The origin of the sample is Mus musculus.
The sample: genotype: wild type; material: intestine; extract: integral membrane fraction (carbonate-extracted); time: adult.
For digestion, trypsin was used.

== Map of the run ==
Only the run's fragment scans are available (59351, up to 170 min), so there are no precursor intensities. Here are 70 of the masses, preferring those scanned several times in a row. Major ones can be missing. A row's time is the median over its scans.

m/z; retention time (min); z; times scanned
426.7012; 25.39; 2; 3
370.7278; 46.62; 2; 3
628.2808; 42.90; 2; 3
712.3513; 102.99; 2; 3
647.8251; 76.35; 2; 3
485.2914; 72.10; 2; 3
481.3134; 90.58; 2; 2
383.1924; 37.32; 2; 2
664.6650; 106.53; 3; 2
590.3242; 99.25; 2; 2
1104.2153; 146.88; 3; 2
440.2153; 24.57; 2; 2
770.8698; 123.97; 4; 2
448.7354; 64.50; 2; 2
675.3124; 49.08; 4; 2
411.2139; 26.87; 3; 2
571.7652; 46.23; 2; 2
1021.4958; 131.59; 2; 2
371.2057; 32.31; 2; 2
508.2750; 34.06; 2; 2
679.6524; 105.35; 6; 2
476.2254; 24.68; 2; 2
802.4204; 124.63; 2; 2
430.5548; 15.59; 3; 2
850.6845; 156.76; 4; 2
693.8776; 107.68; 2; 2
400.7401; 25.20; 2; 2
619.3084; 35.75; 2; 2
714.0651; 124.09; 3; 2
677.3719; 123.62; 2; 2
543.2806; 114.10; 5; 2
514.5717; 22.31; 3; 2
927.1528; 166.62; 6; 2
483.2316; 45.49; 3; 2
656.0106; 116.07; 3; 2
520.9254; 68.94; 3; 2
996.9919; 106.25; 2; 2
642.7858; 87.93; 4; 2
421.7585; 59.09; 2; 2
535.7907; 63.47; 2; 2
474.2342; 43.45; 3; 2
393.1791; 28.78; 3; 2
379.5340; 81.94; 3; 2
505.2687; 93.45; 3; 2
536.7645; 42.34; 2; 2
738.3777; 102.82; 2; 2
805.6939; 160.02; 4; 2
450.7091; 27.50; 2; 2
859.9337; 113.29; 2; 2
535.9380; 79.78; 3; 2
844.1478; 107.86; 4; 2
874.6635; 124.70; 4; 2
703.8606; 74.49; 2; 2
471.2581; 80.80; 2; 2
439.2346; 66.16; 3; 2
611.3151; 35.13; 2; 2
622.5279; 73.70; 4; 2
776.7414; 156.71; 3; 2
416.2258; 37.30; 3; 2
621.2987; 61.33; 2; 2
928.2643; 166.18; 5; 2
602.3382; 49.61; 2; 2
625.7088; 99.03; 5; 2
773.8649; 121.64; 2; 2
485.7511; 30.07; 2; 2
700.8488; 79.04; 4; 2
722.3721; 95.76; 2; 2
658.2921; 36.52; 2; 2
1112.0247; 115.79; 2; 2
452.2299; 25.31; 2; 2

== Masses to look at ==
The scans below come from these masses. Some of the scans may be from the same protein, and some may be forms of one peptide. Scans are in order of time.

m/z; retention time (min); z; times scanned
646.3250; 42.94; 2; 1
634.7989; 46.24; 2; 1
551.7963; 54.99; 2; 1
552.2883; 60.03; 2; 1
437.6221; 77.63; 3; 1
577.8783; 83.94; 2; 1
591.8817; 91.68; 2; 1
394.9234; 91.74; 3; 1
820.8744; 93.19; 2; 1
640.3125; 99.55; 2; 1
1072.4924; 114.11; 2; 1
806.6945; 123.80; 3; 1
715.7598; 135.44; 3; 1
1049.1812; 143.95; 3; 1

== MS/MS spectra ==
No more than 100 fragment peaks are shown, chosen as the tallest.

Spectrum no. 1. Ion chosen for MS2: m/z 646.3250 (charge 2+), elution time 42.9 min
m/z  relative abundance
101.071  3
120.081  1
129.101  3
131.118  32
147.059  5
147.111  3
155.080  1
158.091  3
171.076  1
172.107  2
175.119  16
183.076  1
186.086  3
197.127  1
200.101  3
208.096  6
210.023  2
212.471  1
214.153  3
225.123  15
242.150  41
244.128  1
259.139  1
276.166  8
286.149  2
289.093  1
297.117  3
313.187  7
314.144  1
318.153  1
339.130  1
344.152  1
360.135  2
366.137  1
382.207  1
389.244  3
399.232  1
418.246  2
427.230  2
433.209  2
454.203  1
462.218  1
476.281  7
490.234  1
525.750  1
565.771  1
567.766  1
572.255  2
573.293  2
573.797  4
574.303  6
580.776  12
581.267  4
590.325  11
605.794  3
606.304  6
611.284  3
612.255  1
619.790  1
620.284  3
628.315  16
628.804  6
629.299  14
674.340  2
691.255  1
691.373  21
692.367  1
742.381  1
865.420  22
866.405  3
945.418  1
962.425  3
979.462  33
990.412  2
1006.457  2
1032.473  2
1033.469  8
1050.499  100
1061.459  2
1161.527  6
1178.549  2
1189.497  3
Explained peaks: 175.119 [y(1)+]; 276.166 [y(2)+]; 476.281 [y(4)+]; 590.325 [y(5)+]; 691.373 [y(6)+]; 865.420 [y(7)+]; 433.209 [y(7)++]; 979.462 [y(8)+]; 490.234 [y(8)++]; 1050.499 [y(9)+]; 525.750 [y(9)++]; 1178.549 [y(10)+]; 242.150 [b(2)+]; 313.187 [b(3)+]; 427.230 [b(4)+]; 158.091 [y(1)-NH3+]; 259.139 [y(2)-NH3+]; 573.293 [y(5)-NH3+]; 674.340 [y(6)-NH3+]; 1033.469 [y(9)-NH3+]; 1161.527 [y(10)-NH3+]; 580.776 [y(10)-H2O++]; 581.267 [y(10)-NH3++]; 225.123 [b(2)-NH3+]; 214.153 [a(2)+]; 399.232 [a(4)+]; 172.107 [int QA-CO]; 186.086 [int AN]; 200.101 [int QA]; 314.144 [int QAN]; 360.135 [int ANC(+71.04)]; 101.071 [imm. Q]
Leading candidate: LQANC(+71.04)TNSITR, probability 90%

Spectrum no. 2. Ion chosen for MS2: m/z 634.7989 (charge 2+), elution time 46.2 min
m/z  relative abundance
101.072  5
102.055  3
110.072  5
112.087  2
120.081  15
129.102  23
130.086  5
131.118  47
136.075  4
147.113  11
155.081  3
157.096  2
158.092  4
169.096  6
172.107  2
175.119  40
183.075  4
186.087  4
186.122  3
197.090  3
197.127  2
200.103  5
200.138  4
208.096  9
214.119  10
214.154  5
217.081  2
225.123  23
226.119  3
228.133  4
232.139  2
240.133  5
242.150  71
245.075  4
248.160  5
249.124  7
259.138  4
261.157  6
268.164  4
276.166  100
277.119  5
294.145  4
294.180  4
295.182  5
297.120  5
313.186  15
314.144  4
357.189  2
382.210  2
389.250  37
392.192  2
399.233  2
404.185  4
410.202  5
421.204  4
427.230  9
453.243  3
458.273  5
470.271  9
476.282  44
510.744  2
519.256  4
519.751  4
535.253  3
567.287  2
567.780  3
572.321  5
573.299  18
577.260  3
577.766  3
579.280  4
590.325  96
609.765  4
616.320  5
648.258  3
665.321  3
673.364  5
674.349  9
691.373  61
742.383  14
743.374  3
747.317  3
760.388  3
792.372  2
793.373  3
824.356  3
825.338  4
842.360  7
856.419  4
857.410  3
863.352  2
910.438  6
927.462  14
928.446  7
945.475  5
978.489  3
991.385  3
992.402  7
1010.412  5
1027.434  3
Against scan 1, this peptide measures about 23.05 Da lighter. The peaks in common include scan 1's b(2)+, b(3)+, b(4)+, y(1)+, y(2)+, y(4)+, y(5)+ and y(6)+. Shifted by that mass: that scan's y(7)+ to 842.360.
Explained peaks: 175.119 [y(1)+]; 276.166 [y(2)+]; 389.250 [y(3)+]; 476.282 [y(4)+]; 590.325 [y(5)+]; 691.373 [y(6)+]; 842.360 [y(7)+]; 242.150 [b(2)+]; 313.186 [b(3)+]; 427.230 [b(4)+]; 158.092 [y(1)-NH3+]; 259.138 [y(2)-NH3+]; 458.273 [y(4)-H2O+]; 573.299 [y(5)-NH3+]; 673.364 [y(6)-H2O+]; 674.349 [y(6)-NH3+]; 824.356 [y(7)-H2O+]; 825.338 [y(7)-NH3+]; 1010.412 [y(9)-NH3+]; 225.123 [b(2)-NH3+]; 410.202 [b(4)-NH3+]; 214.154 [a(2)+]; 399.233 [a(4)+]; 172.107 [int QA-CO]; 186.087 [int AN]; 200.103 [int QA]; 314.144 [int QAN]; 101.072 [imm. Q]; 112.087 [imm. R-NH3]
Leading candidate: LQANC(+47.98)TNSITR, probability 90%

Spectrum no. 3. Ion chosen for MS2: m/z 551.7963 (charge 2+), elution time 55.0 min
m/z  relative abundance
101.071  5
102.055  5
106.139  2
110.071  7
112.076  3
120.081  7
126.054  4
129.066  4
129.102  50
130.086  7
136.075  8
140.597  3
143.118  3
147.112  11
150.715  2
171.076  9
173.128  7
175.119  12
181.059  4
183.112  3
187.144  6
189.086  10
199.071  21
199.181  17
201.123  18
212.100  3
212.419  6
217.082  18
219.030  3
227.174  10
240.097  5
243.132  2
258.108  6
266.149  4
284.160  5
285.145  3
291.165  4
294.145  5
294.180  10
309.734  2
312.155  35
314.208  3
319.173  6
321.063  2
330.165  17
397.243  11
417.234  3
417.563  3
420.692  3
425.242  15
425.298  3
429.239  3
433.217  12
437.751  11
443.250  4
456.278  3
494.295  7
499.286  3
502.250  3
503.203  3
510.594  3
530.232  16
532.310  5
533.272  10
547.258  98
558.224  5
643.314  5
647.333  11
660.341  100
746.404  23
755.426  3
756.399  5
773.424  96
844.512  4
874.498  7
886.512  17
Explained peaks: 175.119 [y(1)+]; 319.173 [y(3)+]; 433.217 [y(4)+]; 547.258 [y(5)+]; 660.341 [y(6)+]; 773.424 [y(7)+]; 886.512 [y(8)+]; 217.082 [b(2)+]; 330.165 [b(3)+]; 443.250 [b(4)+]; 530.232 [y(5)-NH3+]; 643.314 [y(6)-NH3+]; 756.399 [y(7)-NH3+]; 199.071 [b(2)-H2O+]; 312.155 [b(3)-H2O+]; 425.242 [b(4)-H2O+]; 102.055 [a(1)+]; 189.086 [a(2)+]; 173.128 [int SI-CO]; 183.112 [int SI-H2O]; 199.181 [int IL-CO]; 201.123 [int SI]; 227.174 [int IL]; 314.208 [int SIL]
Leading candidate: ESILINNGSR, probability 99%
Probably co-isolated: DLKVDQLGSK [z=2] - 147.112 [y(1)+]; 291.165 [y(3)+]; 456.278 [b(4)+]; 532.310 [y(5)+]; 647.333 [y(6)+]; 746.404 [y(7)+]; 874.498 [y(8)+]

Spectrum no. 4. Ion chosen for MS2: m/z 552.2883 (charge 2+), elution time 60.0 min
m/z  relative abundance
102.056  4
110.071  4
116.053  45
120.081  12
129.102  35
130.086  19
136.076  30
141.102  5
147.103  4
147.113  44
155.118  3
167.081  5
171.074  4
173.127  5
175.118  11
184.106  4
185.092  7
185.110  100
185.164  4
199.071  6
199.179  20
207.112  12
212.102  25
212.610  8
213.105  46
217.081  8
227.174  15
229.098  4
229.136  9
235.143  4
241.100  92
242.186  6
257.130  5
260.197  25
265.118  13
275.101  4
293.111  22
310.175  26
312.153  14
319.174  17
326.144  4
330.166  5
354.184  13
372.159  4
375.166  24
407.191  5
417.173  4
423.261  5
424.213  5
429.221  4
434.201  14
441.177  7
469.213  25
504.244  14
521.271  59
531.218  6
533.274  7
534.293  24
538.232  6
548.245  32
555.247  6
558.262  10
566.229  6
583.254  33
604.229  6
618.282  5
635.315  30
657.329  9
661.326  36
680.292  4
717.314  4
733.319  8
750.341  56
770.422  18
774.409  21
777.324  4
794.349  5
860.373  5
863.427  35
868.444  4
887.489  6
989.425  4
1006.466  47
Compared with scan 3, this peptide measures about 0.98 Da heavier. The peaks in common include that scan's b(2)+, b(3)+, y(1)+ and y(3)+. Shifted by that mass: that scan's y(4)+ to 434.201, y(5)+ to 548.245, y(6)+ to 661.326, y(7)+ to 774.409, y(8)+ to 887.489.
Explained peaks: 175.118 [y(1)+]; 319.174 [y(3)+]; 434.201 [y(4)+]; 548.245 [y(5)+]; 661.326 [y(6)+]; 774.409 [y(7)+]; 887.489 [y(8)+]; 217.081 [b(2)+]; 330.166 [b(3)+]; 417.173 [y(4)-NH3+]; 531.218 [y(5)-NH3+]; 199.071 [b(2)-H2O+]; 312.153 [b(3)-H2O+]; 102.056 [a(1)+]
Leading candidate: ESILINN(+0.98)GSR, probability 90%

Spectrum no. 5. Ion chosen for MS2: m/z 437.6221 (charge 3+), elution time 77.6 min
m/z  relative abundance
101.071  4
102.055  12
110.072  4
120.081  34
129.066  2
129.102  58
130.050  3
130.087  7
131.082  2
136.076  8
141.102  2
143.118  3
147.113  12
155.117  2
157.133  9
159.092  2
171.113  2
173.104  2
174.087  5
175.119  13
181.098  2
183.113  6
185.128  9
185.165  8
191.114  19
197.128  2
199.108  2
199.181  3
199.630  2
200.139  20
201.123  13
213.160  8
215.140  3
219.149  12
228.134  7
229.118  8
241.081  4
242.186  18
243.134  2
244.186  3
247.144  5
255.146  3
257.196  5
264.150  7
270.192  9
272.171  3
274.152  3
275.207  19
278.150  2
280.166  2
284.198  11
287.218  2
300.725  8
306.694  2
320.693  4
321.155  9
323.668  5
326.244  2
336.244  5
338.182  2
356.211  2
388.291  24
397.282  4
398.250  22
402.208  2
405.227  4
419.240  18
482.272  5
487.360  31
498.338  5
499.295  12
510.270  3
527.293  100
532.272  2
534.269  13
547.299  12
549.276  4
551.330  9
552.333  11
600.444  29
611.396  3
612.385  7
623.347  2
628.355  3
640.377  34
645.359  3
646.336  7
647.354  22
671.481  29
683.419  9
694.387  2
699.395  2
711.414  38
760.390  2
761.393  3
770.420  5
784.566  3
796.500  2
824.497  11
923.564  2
Explained peaks: 147.113 [y(1)+]; 275.207 [y(2)+]; 388.291 [y(3)+]; 487.360 [y(4)+]; 244.186 [y(4)++]; 600.444 [y(5)+]; 300.725 [y(5)++]; 671.481 [y(6)+]; 336.244 [y(6)++]; 784.566 [y(7)+]; 270.192 [b(2)+]; 398.250 [b(3)+]; 199.630 [b(3)++]; 527.293 [b(4)+]; 264.150 [b(4)++]; 640.377 [b(5)+]; 320.693 [b(5)++]; 711.414 [b(6)+]; 356.211 [b(6)++]; 824.497 [b(7)+]; 923.564 [b(8)+]; 129.102 [y(1)-H2O+]; 130.087 [y(1)-NH3+]; 257.196 [y(2)-H2O+]; 191.114 [b(3)-NH3++]; 510.270 [b(4)-NH3+]; 255.146 [b(4)-H2O++]; 623.347 [b(5)-NH3+]; 694.387 [b(6)-NH3+]; 499.295 [a(4)+]; 612.385 [a(5)+]; 683.419 [a(6)+]; 796.500 [a(7)+]; 157.133 [int LA-CO]; 185.128 [int LA]; 185.165 [int LV-CO]; 213.160 [int LV]; 215.140 [int EL-CO]; 242.186 [int LK]; 243.134 [int EL]; 284.198 [int ALV]; 326.244 [int LVL]; 397.282 [int LALV]; 101.071 [imm. Q]; 102.055 [imm. E]
Leading candidate: RLQELALVLKK, probability 99%

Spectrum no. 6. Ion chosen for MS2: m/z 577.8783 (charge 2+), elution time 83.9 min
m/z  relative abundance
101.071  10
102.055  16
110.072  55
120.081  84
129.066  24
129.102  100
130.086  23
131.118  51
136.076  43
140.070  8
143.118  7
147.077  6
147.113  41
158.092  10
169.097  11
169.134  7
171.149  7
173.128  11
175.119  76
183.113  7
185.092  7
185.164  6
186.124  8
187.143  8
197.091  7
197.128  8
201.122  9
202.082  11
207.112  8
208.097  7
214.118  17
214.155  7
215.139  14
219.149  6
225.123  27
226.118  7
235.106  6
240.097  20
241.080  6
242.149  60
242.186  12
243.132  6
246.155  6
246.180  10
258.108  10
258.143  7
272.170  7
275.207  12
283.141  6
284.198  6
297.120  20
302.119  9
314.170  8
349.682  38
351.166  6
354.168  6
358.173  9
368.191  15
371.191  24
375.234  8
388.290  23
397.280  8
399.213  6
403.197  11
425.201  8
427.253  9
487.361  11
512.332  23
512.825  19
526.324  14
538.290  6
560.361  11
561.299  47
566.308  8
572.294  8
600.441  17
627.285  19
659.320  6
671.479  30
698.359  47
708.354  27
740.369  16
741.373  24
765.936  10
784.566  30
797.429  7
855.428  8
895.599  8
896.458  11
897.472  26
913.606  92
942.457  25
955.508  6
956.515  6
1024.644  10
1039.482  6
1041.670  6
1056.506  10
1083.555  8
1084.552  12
Against scan 5, the neutral mass is about 156.10 Da lighter. The peaks in common include that scan's y(1)+, y(2)+, y(3)+, y(4)+, y(5)+, y(6)+ and y(7)+. Moved by the same mass: that scan's b(3)+ to 242.149 (b(2)+ here), b(4)+ to 371.191 (b(3)+ here).
Explained peaks: 147.113 [y(1)+]; 275.207 [y(2)+]; 388.290 [y(3)+]; 487.361 [y(4)+]; 600.441 [y(5)+]; 671.479 [y(6)+]; 784.566 [y(7)+]; 913.606 [y(8)+]; 1041.670 [y(9)+]; 242.149 [b(2)+]; 371.191 [b(3)+]; 129.102 [y(1)-H2O+]; 130.086 [y(1)-NH3+]; 895.599 [y(8)-H2O+]; 1024.644 [y(9)-NH3+]; 512.332 [y(9)-H2O++]; 512.825 [y(9)-NH3++]; 225.123 [b(2)-NH3+]; 354.168 [b(3)-NH3+]; 538.290 [b(5)-NH3+]; 214.155 [a(2)+]; 284.198 [int ALV]; 314.170 [int ELA]; 397.280 [int LALV]; 427.253 [int ELAL]; 101.071 [imm. Q]; 102.055 [imm. E]
Leading candidate: LQELALVLKK, probability 99%
Probably co-isolated: VNSFMSTLEK [z=2] - 214.118 [b(2)+]; 708.354 [y(6)+]; 855.428 [y(7)+]; 942.457 [y(8)+]; 1056.506 [y(9)+]

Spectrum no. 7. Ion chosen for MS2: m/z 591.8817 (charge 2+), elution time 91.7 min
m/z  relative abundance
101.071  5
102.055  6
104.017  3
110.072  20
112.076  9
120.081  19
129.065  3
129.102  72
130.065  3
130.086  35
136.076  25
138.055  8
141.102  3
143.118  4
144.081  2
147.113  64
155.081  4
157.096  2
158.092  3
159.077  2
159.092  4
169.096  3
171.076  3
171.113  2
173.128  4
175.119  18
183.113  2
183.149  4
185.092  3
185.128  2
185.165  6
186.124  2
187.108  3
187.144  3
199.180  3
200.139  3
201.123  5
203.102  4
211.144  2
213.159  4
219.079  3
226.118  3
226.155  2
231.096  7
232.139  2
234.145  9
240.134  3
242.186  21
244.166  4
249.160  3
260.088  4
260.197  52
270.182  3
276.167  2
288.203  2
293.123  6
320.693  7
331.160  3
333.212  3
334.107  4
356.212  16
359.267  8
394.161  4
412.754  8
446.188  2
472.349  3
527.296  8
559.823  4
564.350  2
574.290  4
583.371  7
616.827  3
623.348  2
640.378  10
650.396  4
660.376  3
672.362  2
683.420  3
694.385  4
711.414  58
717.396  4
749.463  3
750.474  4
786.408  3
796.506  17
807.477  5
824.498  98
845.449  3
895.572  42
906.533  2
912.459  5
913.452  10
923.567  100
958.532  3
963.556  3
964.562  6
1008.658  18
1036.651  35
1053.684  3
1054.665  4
Against scan 5, this peptide measures about 128.10 Da lighter. Recurring here: scan 5's b(4)+, b(5)+, b(5)++, b(6)+, b(6)++, b(7)+, b(8)+ and y(1)+. Shifted by that mass: scan 5's y(3)+ to 260.197 (y(2)+ here), y(4)+ to 359.267 (y(3)+ here), y(5)+ to 472.349 (y(4)+ here).
Explained peaks: 147.113 [y(1)+]; 260.197 [y(2)+]; 359.267 [y(3)+]; 472.349 [y(4)+]; 527.296 [b(4)+]; 640.378 [b(5)+]; 320.693 [b(5)++]; 711.414 [b(6)+]; 356.212 [b(6)++]; 824.498 [b(7)+]; 412.754 [b(7)++]; 923.567 [b(8)+]; 1036.651 [b(9)+]; 129.102 [y(1)-H2O+]; 130.086 [y(1)-NH3+]; 242.186 [y(2)-H2O+]; 623.348 [b(5)-NH3+]; 694.385 [b(6)-NH3+]; 807.477 [b(7)-NH3+]; 906.533 [b(8)-NH3+]; 683.420 [a(6)+]; 796.506 [a(7)+]; 895.572 [a(8)+]; 1008.658 [a(9)+]; 583.371 [prec-NH3++]; 185.128 [int LA]; 185.165 [int LV-CO]; 213.159 [int LV]; 101.071 [imm. Q]; 102.055 [imm. E]
Leading candidate: RLQELALVLK, probability 99%

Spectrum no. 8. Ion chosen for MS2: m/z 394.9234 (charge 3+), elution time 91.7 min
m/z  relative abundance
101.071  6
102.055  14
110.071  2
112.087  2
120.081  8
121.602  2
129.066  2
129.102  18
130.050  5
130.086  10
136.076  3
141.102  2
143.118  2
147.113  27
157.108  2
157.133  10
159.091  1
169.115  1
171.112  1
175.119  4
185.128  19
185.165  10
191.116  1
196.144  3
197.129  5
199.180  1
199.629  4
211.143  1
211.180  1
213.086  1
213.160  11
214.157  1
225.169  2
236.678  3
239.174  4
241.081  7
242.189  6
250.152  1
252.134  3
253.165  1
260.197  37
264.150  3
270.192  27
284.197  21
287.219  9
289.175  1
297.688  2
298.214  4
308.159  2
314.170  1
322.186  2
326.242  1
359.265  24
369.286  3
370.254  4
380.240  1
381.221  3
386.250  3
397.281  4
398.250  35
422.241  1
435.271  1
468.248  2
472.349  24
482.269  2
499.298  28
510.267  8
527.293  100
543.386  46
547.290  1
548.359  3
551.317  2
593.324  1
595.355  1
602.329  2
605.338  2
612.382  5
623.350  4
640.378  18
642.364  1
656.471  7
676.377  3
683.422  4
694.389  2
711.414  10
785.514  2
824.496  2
The same neutral mass as scan 7, in a different charge state and at about the same time. Shared peaks include scan 7's b(4)+, b(5)+, b(6)+, b(7)+, y(1)+, y(2)+, y(3)+ and y(4)+.
Explained peaks: 147.113 [y(1)+]; 260.197 [y(2)+]; 359.265 [y(3)+]; 472.349 [y(4)+]; 236.678 [y(4)++]; 543.386 [y(5)+]; 656.471 [y(6)+]; 785.514 [y(7)+]; 270.192 [b(2)+]; 398.250 [b(3)+]; 199.629 [b(3)++]; 527.293 [b(4)+]; 264.150 [b(4)++]; 640.378 [b(5)+]; 711.414 [b(6)+]; 824.496 [b(7)+]; 129.102 [y(1)-H2O+]; 130.086 [y(1)-NH3+]; 253.165 [b(2)-NH3+]; 380.240 [b(3)-H2O+]; 381.221 [b(3)-NH3+]; 191.116 [b(3)-NH3++]; 510.267 [b(4)-NH3+]; 623.350 [b(5)-NH3+]; 694.389 [b(6)-NH3+]; 370.254 [a(3)+]; 499.298 [a(4)+]; 612.382 [a(5)+]; 683.422 [a(6)+]; 157.133 [int LA-CO]; 185.128 [int LA]; 185.165 [int LV-CO]; 213.160 [int LV]; 284.197 [int ALV]; 298.214 [int LAL]; 314.170 [int ELA]; 326.242 [int LVL]; 397.281 [int LALV]; 101.071 [imm. Q]; 102.055 [imm. E]; 112.087 [imm. R-NH3]
Leading candidate: RLQELALVLK, probability 99%

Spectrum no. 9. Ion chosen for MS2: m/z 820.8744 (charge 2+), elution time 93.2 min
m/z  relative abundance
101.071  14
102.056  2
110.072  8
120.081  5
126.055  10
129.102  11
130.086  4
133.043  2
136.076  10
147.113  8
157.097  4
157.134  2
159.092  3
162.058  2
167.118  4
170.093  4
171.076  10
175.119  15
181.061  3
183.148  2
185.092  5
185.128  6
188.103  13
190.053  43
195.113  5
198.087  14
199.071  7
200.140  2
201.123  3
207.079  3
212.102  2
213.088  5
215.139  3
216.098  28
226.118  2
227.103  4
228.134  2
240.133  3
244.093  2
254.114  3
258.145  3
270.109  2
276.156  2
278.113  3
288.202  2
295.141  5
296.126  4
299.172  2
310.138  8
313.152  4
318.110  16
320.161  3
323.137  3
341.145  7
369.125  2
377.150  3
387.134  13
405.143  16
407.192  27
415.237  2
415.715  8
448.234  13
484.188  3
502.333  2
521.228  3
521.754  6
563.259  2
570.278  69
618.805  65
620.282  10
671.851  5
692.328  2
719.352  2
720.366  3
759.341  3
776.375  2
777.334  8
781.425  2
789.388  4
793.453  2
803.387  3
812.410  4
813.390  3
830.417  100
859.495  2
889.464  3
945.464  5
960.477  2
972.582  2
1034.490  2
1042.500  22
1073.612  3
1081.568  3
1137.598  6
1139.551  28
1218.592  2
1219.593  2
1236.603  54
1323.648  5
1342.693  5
Explained peaks: 175.119 [y(1)+]; 288.202 [y(2)+]; 448.234 [y(3)+]; 563.259 [y(4)+]; 620.282 [y(5)+]; 830.417 [y(7)+]; 415.715 [y(7)++]; 1042.500 [y(9)+]; 521.754 [y(9)++]; 1139.551 [y(10)+]; 570.278 [y(10)++]; 1236.603 [y(11)+]; 618.805 [y(11)++]; 1323.648 [y(12)+]; 190.053 [b(1)+]; 318.110 [b(2)+]; 405.143 [b(3)+]; 812.410 [y(7)-H2O+]; 813.390 [y(7)-NH3+]; 1218.592 [y(11)-H2O+]; 254.114 [b(2)-CH4SO+]; 341.145 [b(3)-CH4SO+]; 387.134 [b(3)-H2O+]; 484.188 [b(4)-H2O+]; 162.058 [a(1)+]; 377.150 [a(3)+]; 157.097 [int SP-CO]; 167.118 [int PP-CO]; 185.092 [int SP]; 188.103 [int QS-CO]; 195.113 [int PP]; 198.087 [int QS-H2O]; 213.088 [int PD]; 216.098 [int QS]; 295.141 [int QSP-H2O]; 310.138 [int PPD]; 313.152 [int QSP]; 407.192 [int PPPD]; 101.071 [imm. Q]; 133.043 [imm. C(cam)]; 1219.593 [y(11)-H2O+ 13C]
Leading candidate: (+42.01)-M(+15.99)QSPPPDPLGDC(+57.02)LR, probability 99%

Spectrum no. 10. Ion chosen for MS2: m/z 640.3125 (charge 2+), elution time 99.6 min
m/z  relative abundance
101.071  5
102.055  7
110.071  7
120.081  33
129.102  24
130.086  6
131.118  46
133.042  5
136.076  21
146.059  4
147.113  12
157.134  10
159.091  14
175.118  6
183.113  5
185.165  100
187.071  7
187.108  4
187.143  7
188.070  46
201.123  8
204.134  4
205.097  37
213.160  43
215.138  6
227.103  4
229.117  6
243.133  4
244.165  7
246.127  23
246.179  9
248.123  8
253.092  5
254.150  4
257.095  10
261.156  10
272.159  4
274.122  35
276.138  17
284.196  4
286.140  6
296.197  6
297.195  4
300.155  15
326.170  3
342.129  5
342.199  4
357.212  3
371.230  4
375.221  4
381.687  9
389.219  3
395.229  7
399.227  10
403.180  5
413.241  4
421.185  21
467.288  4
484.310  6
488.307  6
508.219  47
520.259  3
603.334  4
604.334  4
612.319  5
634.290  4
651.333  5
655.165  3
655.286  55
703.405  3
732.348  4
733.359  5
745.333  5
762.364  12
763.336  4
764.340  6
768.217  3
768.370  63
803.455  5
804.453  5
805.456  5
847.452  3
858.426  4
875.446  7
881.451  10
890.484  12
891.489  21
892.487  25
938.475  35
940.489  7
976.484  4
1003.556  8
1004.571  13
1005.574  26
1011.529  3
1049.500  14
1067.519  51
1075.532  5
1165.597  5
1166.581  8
Explained peaks: 205.097 [y(1)+]; 276.138 [y(2)+]; 389.219 [b(3)+]; 520.259 [b(4)+]; 762.364 [b(6)+]; 381.687 [b(6)++]; 875.446 [b(7)+]; 1075.532 [b(9)+]; 745.333 [b(6)-NH3+]; 858.426 [b(7)-NH3+]; 940.489 [b(8)-CH4SO+]; 1011.529 [b(9)-CH4SO+]; 847.452 [a(7)+]; 101.071 [imm. Q]; 102.055 [imm. E]; 159.091 [imm. W]
Leading candidate: KLM(+15.99)MNQLEAW, probability 75%; alternatively KLMM(+15.99)NQLEAW, probability 15%
Same sequence; the site is what is uncertain.

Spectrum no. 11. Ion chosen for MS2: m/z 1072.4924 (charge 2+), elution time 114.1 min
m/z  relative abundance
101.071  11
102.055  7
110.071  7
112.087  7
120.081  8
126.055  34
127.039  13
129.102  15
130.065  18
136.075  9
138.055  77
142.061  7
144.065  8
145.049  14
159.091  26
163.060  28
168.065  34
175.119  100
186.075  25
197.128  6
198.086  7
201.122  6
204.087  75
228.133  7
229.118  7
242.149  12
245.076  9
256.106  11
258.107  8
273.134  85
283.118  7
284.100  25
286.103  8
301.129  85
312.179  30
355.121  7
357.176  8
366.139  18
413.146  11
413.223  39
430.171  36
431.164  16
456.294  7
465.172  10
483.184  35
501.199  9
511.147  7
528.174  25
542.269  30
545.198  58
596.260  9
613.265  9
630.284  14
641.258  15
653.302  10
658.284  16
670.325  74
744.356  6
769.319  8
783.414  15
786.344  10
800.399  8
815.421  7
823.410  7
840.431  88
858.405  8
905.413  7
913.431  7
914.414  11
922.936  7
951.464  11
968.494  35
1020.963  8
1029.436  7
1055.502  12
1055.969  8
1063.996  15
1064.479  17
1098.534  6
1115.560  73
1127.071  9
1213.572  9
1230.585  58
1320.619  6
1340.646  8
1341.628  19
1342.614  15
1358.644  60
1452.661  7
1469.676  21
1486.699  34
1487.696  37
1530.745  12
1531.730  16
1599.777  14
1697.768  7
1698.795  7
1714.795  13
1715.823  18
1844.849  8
Explained peaks: 175.119 [y(1)+]; 312.179 [y(2)+]; 413.223 [y(3)+]; 542.269 [y(4)+]; 670.325 [y(5)+]; 783.414 [y(6)+]; 840.431 [y(7)+]; 968.494 [y(8)+]; 1115.560 [y(9)+]; 1230.585 [y(10)+]; 1358.644 [y(11)+]; 1486.699 [y(12)+]; 1599.777 [y(13)+]; 800.399 [y(13)++]; 1714.795 [y(14)+]; 301.129 [b(2)+]; 430.171 [b(3)+]; 545.198 [b(4)+]; 658.284 [b(5)+]; 786.344 [b(6)+]; 914.414 [b(7)+]; 1029.436 [b(8)+]; 653.302 [y(5)-NH3+]; 823.410 [y(7)-NH3+]; 951.464 [y(8)-NH3+]; 1098.534 [y(9)-NH3+]; 1213.572 [y(10)-NH3+]; 1340.646 [y(11)-H2O+]; 1341.628 [y(11)-NH3+]; 1469.676 [y(12)-NH3+]; 1697.768 [y(14)-NH3+]; 913.431 [y(15)-H2O++]; 283.118 [b(2)-H2O+]; 284.100 [b(2)-NH3+]; 413.146 [b(3)-NH3+]; 528.174 [b(4)-NH3+]; 641.258 [b(5)-NH3+]; 769.319 [b(6)-NH3+]; 273.134 [a(2)+]; 630.284 [a(5)+]; 1063.996 [prec-NH3++]; 201.122 [int DL-CO]; 229.118 [int DL]; 242.149 [int LQ]; 245.076 [int ED]; 258.107 [int QE]; 357.176 [int DLQ]; 101.071 [imm. Q]; 102.055 [imm. E]; 110.071 [imm. H]; 112.087 [imm. R-NH3]; 120.081 [imm. F]; 159.091 [imm. W]; 1487.696 [y(12)+ 13C]
Leading candidate: NWEDLQQDFQGIQETHR, probability 99%

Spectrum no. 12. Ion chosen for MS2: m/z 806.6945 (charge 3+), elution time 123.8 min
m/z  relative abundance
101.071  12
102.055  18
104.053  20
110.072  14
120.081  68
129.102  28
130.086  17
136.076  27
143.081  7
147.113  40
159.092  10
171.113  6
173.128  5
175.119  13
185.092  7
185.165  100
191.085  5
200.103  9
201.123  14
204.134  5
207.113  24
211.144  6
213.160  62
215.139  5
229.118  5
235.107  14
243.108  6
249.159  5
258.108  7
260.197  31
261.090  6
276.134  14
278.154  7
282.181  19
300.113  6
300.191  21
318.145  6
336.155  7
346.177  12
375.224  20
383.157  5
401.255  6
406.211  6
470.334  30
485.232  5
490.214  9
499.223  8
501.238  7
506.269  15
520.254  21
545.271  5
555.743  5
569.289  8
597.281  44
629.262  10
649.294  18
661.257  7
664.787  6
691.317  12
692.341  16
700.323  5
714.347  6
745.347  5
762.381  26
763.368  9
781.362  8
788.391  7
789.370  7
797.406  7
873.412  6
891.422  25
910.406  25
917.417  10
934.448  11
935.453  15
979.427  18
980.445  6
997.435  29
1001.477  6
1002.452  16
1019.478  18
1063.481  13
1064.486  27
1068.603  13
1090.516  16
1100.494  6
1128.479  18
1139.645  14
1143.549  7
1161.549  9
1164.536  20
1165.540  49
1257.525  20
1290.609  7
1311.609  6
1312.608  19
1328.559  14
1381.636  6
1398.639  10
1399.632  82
Explained peaks: 147.113 [y(1)+]; 278.154 [y(2)+]; 406.211 [y(3)+]; 520.254 [y(4)+]; 649.294 [y(5)+]; 762.381 [y(6)+]; 891.422 [y(7)+]; 1019.478 [y(8)+]; 1090.516 [y(9)+]; 1161.549 [y(10)+]; 1290.609 [y(11)+]; 300.113 [b(2)+]; 597.281 [b(5)+]; 781.362 [b(7)+]; 910.406 [b(8)+]; 997.435 [b(9)+]; 499.223 [b(9)++]; 1128.479 [b(10)+]; 1257.525 [b(11)+]; 629.262 [b(11)++]; 1328.559 [b(12)+]; 664.787 [b(12)++]; 129.102 [y(1)-H2O+]; 130.086 [y(1)-NH3+]; 745.347 [y(6)-NH3+]; 873.412 [y(7)-H2O+]; 1001.477 [y(8)-H2O+]; 1002.452 [y(8)-NH3+]; 501.238 [y(8)-H2O++]; 1143.549 [y(10)-H2O+]; 979.427 [b(9)-H2O+]; 490.214 [b(9)-H2O++]; 555.743 [b(10)-H2O++]; 569.289 [a(5)+]; 485.232 [int LENQ]; 101.071 [imm. Q]; 102.055 [imm. E]; 104.053 [imm. M]
Leading candidate: C(+39.99)RPSLPSESMEAAQELENQMK, probability 75%; alternatively something else, probability 25%

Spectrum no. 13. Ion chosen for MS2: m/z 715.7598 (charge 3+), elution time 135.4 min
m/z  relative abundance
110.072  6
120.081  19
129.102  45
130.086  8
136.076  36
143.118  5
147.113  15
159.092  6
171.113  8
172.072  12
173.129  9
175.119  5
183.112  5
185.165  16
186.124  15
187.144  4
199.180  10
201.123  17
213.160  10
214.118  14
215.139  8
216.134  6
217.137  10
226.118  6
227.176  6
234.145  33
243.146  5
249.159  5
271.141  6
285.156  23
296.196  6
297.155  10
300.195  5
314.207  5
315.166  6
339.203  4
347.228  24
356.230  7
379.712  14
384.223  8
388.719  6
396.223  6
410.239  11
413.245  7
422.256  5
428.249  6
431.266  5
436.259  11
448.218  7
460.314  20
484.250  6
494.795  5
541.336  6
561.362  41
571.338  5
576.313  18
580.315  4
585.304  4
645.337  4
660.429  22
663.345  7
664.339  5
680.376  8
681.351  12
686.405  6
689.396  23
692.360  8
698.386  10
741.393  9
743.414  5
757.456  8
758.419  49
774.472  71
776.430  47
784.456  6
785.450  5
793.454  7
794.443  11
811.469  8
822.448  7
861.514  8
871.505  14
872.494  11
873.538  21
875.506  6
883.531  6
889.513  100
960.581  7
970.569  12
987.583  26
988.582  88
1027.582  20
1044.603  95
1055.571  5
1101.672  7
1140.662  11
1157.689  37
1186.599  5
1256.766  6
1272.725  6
Explained peaks: 147.113 [y(1)+]; 234.145 [y(2)+]; 347.228 [y(3)+]; 460.314 [y(4)+]; 561.362 [y(5)+]; 660.429 [y(6)+]; 774.472 [y(7)+]; 873.538 [y(8)+]; 987.583 [y(9)+]; 1044.603 [y(10)+]; 1157.689 [y(11)+]; 1256.766 [y(12)+]; 243.146 [b(2)+]; 413.245 [b(4)+]; 576.313 [b(5)+]; 689.396 [b(6)+]; 776.430 [b(7)+]; 388.719 [b(7)++]; 889.513 [b(8)+]; 988.582 [b(9)+]; 494.795 [b(9)++]; 1101.672 [b(10)+]; 1272.725 [b(12)+]; 686.405 [b(13)++]; 129.102 [y(1)-H2O+]; 130.086 [y(1)-NH3+]; 216.134 [y(2)-H2O+]; 1027.582 [y(10)-NH3+]; 226.118 [b(2)-NH3+]; 396.223 [b(4)-NH3+]; 758.419 [b(7)-H2O+]; 379.712 [b(7)-H2O++]; 871.505 [b(8)-H2O+]; 872.494 [b(8)-NH3+]; 436.259 [b(8)-H2O++]; 970.569 [b(9)-H2O+]; 571.338 [b(11)-NH3++]; 861.514 [a(8)+]; 960.581 [a(9)+]; 143.118 [int GL-CO]; 171.113 [int GL]; 172.072 [int NG]; 173.129 [int LS-CO]; 183.112 [int LS-H2O]; 185.165 [int LV-CO]; 186.124 [int NV-CO]; 187.144 [int TL-CO]; 199.180 [int LL-CO]; 201.123 [int LS]; 213.160 [int LV]; 214.118 [int NV]; 215.139 [int TL]; 227.176 [int LL]; 271.141 [int GNV]; 285.156 [int NGL]; 296.196 [int LSL-H2O]; 297.155 [int NVT-H2O]; 314.207 [int LSL]; 315.166 [int NVT]; 384.223 [int VLGN]; 428.249 [int NVTL]; 448.218 [int NGLY]; 136.076 [imm. Y]
Leading candidate: KNGLYLSLVLGNVNVTLLSK, probability 98%

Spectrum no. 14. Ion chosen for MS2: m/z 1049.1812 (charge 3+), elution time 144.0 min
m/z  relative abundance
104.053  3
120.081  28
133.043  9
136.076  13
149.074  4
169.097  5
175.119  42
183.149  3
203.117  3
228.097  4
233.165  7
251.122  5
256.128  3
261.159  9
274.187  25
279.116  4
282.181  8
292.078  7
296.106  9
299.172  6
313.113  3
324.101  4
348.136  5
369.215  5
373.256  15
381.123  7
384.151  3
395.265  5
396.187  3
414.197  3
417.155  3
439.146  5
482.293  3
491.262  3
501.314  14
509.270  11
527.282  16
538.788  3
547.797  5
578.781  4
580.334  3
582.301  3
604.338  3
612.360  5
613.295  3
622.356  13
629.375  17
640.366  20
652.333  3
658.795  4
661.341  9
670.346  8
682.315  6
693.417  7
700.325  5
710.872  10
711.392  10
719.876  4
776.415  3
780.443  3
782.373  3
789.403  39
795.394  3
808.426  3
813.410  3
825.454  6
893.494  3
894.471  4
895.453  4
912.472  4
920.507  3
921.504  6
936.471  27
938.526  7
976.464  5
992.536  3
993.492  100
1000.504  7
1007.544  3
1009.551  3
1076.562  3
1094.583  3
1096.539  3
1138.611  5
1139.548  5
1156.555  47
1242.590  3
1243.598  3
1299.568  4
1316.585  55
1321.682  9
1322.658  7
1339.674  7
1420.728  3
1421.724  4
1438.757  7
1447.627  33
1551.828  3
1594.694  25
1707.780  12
Explained peaks: 175.119 [y(1)+]; 274.187 [y(2)+]; 373.256 [y(3)+]; 501.314 [y(4)+]; 629.375 [y(5)+]; 789.403 [y(6)+]; 936.471 [y(7)+]; 993.492 [y(8)+]; 1156.555 [y(9)+]; 578.781 [y(9)++]; 1316.585 [y(10)+]; 658.795 [y(10)++]; 1447.627 [y(11)+]; 1594.694 [y(12)+]; 1707.780 [y(13)+]; 414.197 [b(5)+]; 527.282 [b(6)+]; 640.366 [b(7)+]; 938.526 [b(10)+]; 1138.611 [b(12)+]; 1339.674 [b(14)+]; 1438.757 [b(15)+]; 1551.828 [b(16)+]; 976.464 [y(8)-NH3+]; 1299.568 [y(10)-NH3+]; 228.097 [b(3)-H2O+]; 396.187 [b(5)-H2O+]; 509.270 [b(6)-H2O+]; 622.356 [b(7)-H2O+]; 808.426 [b(9)-NH3+]; 921.504 [b(10)-NH3+]; 992.536 [b(11)-NH3+]; 1321.682 [b(14)-H2O+]; 1322.658 [b(14)-NH3+]; 1421.724 [b(15)-NH3+]; 169.097 [int PA]; 233.165 [int LF-CO]; 251.122 [int FM-CO]; 256.128 [int SPA]; 261.159 [int LF]; 279.116 [int FM]; 282.181 [int PAL]; 292.078 [int MC(+57.02)]; 296.106 [int C(+57.02)Y-CO]; 299.172 [int IAN]; 324.101 [int C(+57.02)Y]; 369.215 [int SPAL]; 381.123 [int C(+57.02)YG]; 395.265 [int PALI]; 417.155 [int C(+57.02)QQ]; 439.146 [int FMC(+57.02)]; 104.053 [imm. M]; 120.081 [imm. F]; 133.043 [imm. C(cam)]; 136.076 [imm. Y]
Leading candidate: GTSPALIANIAENSVLFMC(+57.02)YGFC(+57.02)QQVVR, probability 99%

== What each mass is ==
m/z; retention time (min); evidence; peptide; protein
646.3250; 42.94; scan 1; LQANC(+71.04)TNSITR; Tmem120a
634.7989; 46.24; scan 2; LQANC(+47.98)TNSITR; Tmem120a
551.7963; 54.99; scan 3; ESILINNGSR; Tmem120a
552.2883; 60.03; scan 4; ESILINN(+0.98)GSR; Tmem120a
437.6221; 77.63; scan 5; RLQELALVLKK; Tmem120a
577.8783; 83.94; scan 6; LQELALVLKK; Tmem120a
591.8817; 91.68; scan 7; RLQELALVLK; Tmem120a
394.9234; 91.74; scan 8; RLQELALVLK; Tmem120a
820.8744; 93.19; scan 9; (+42.01)-M(+15.99)QSPPPDPLGDC(+57.02)LR; Tmem120a
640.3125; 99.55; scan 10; KLM(+15.99)MNQLEAW (site uncertain); Slc25a15
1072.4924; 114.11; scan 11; NWEDLQQDFQGIQETHR; Tmem120a
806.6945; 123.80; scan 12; C(+39.99)RPSLPSESMEAAQELENQMK (uncertain); Tmem120a, if the peptide is right
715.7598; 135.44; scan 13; KNGLYLSLVLGNVNVTLLSK; Tmem120a
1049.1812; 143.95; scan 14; GTSPALIANIAENSVLFMC(+57.02)YGFC(+57.02)QQVVR; Slc25a15

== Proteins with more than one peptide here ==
- Scans 1, 2, 3, 4, 5, 6, 7, 8, 9, 11 and 13: 8 peptides of Transmembrane protein 120A (Tmem120a, Q8C1E7). These scans cover residues 1-31, 43-53, 57-67, 104-123 and 179-188 of its 343 residues. Scan 12 may belong here too.
- Scans 10 and 14: 2 peptides of Mitochondrial ornithine transporter 1 (Slc25a15, Q9WVD5). These scans cover residues 66-93 and 292-301 of its 301 residues.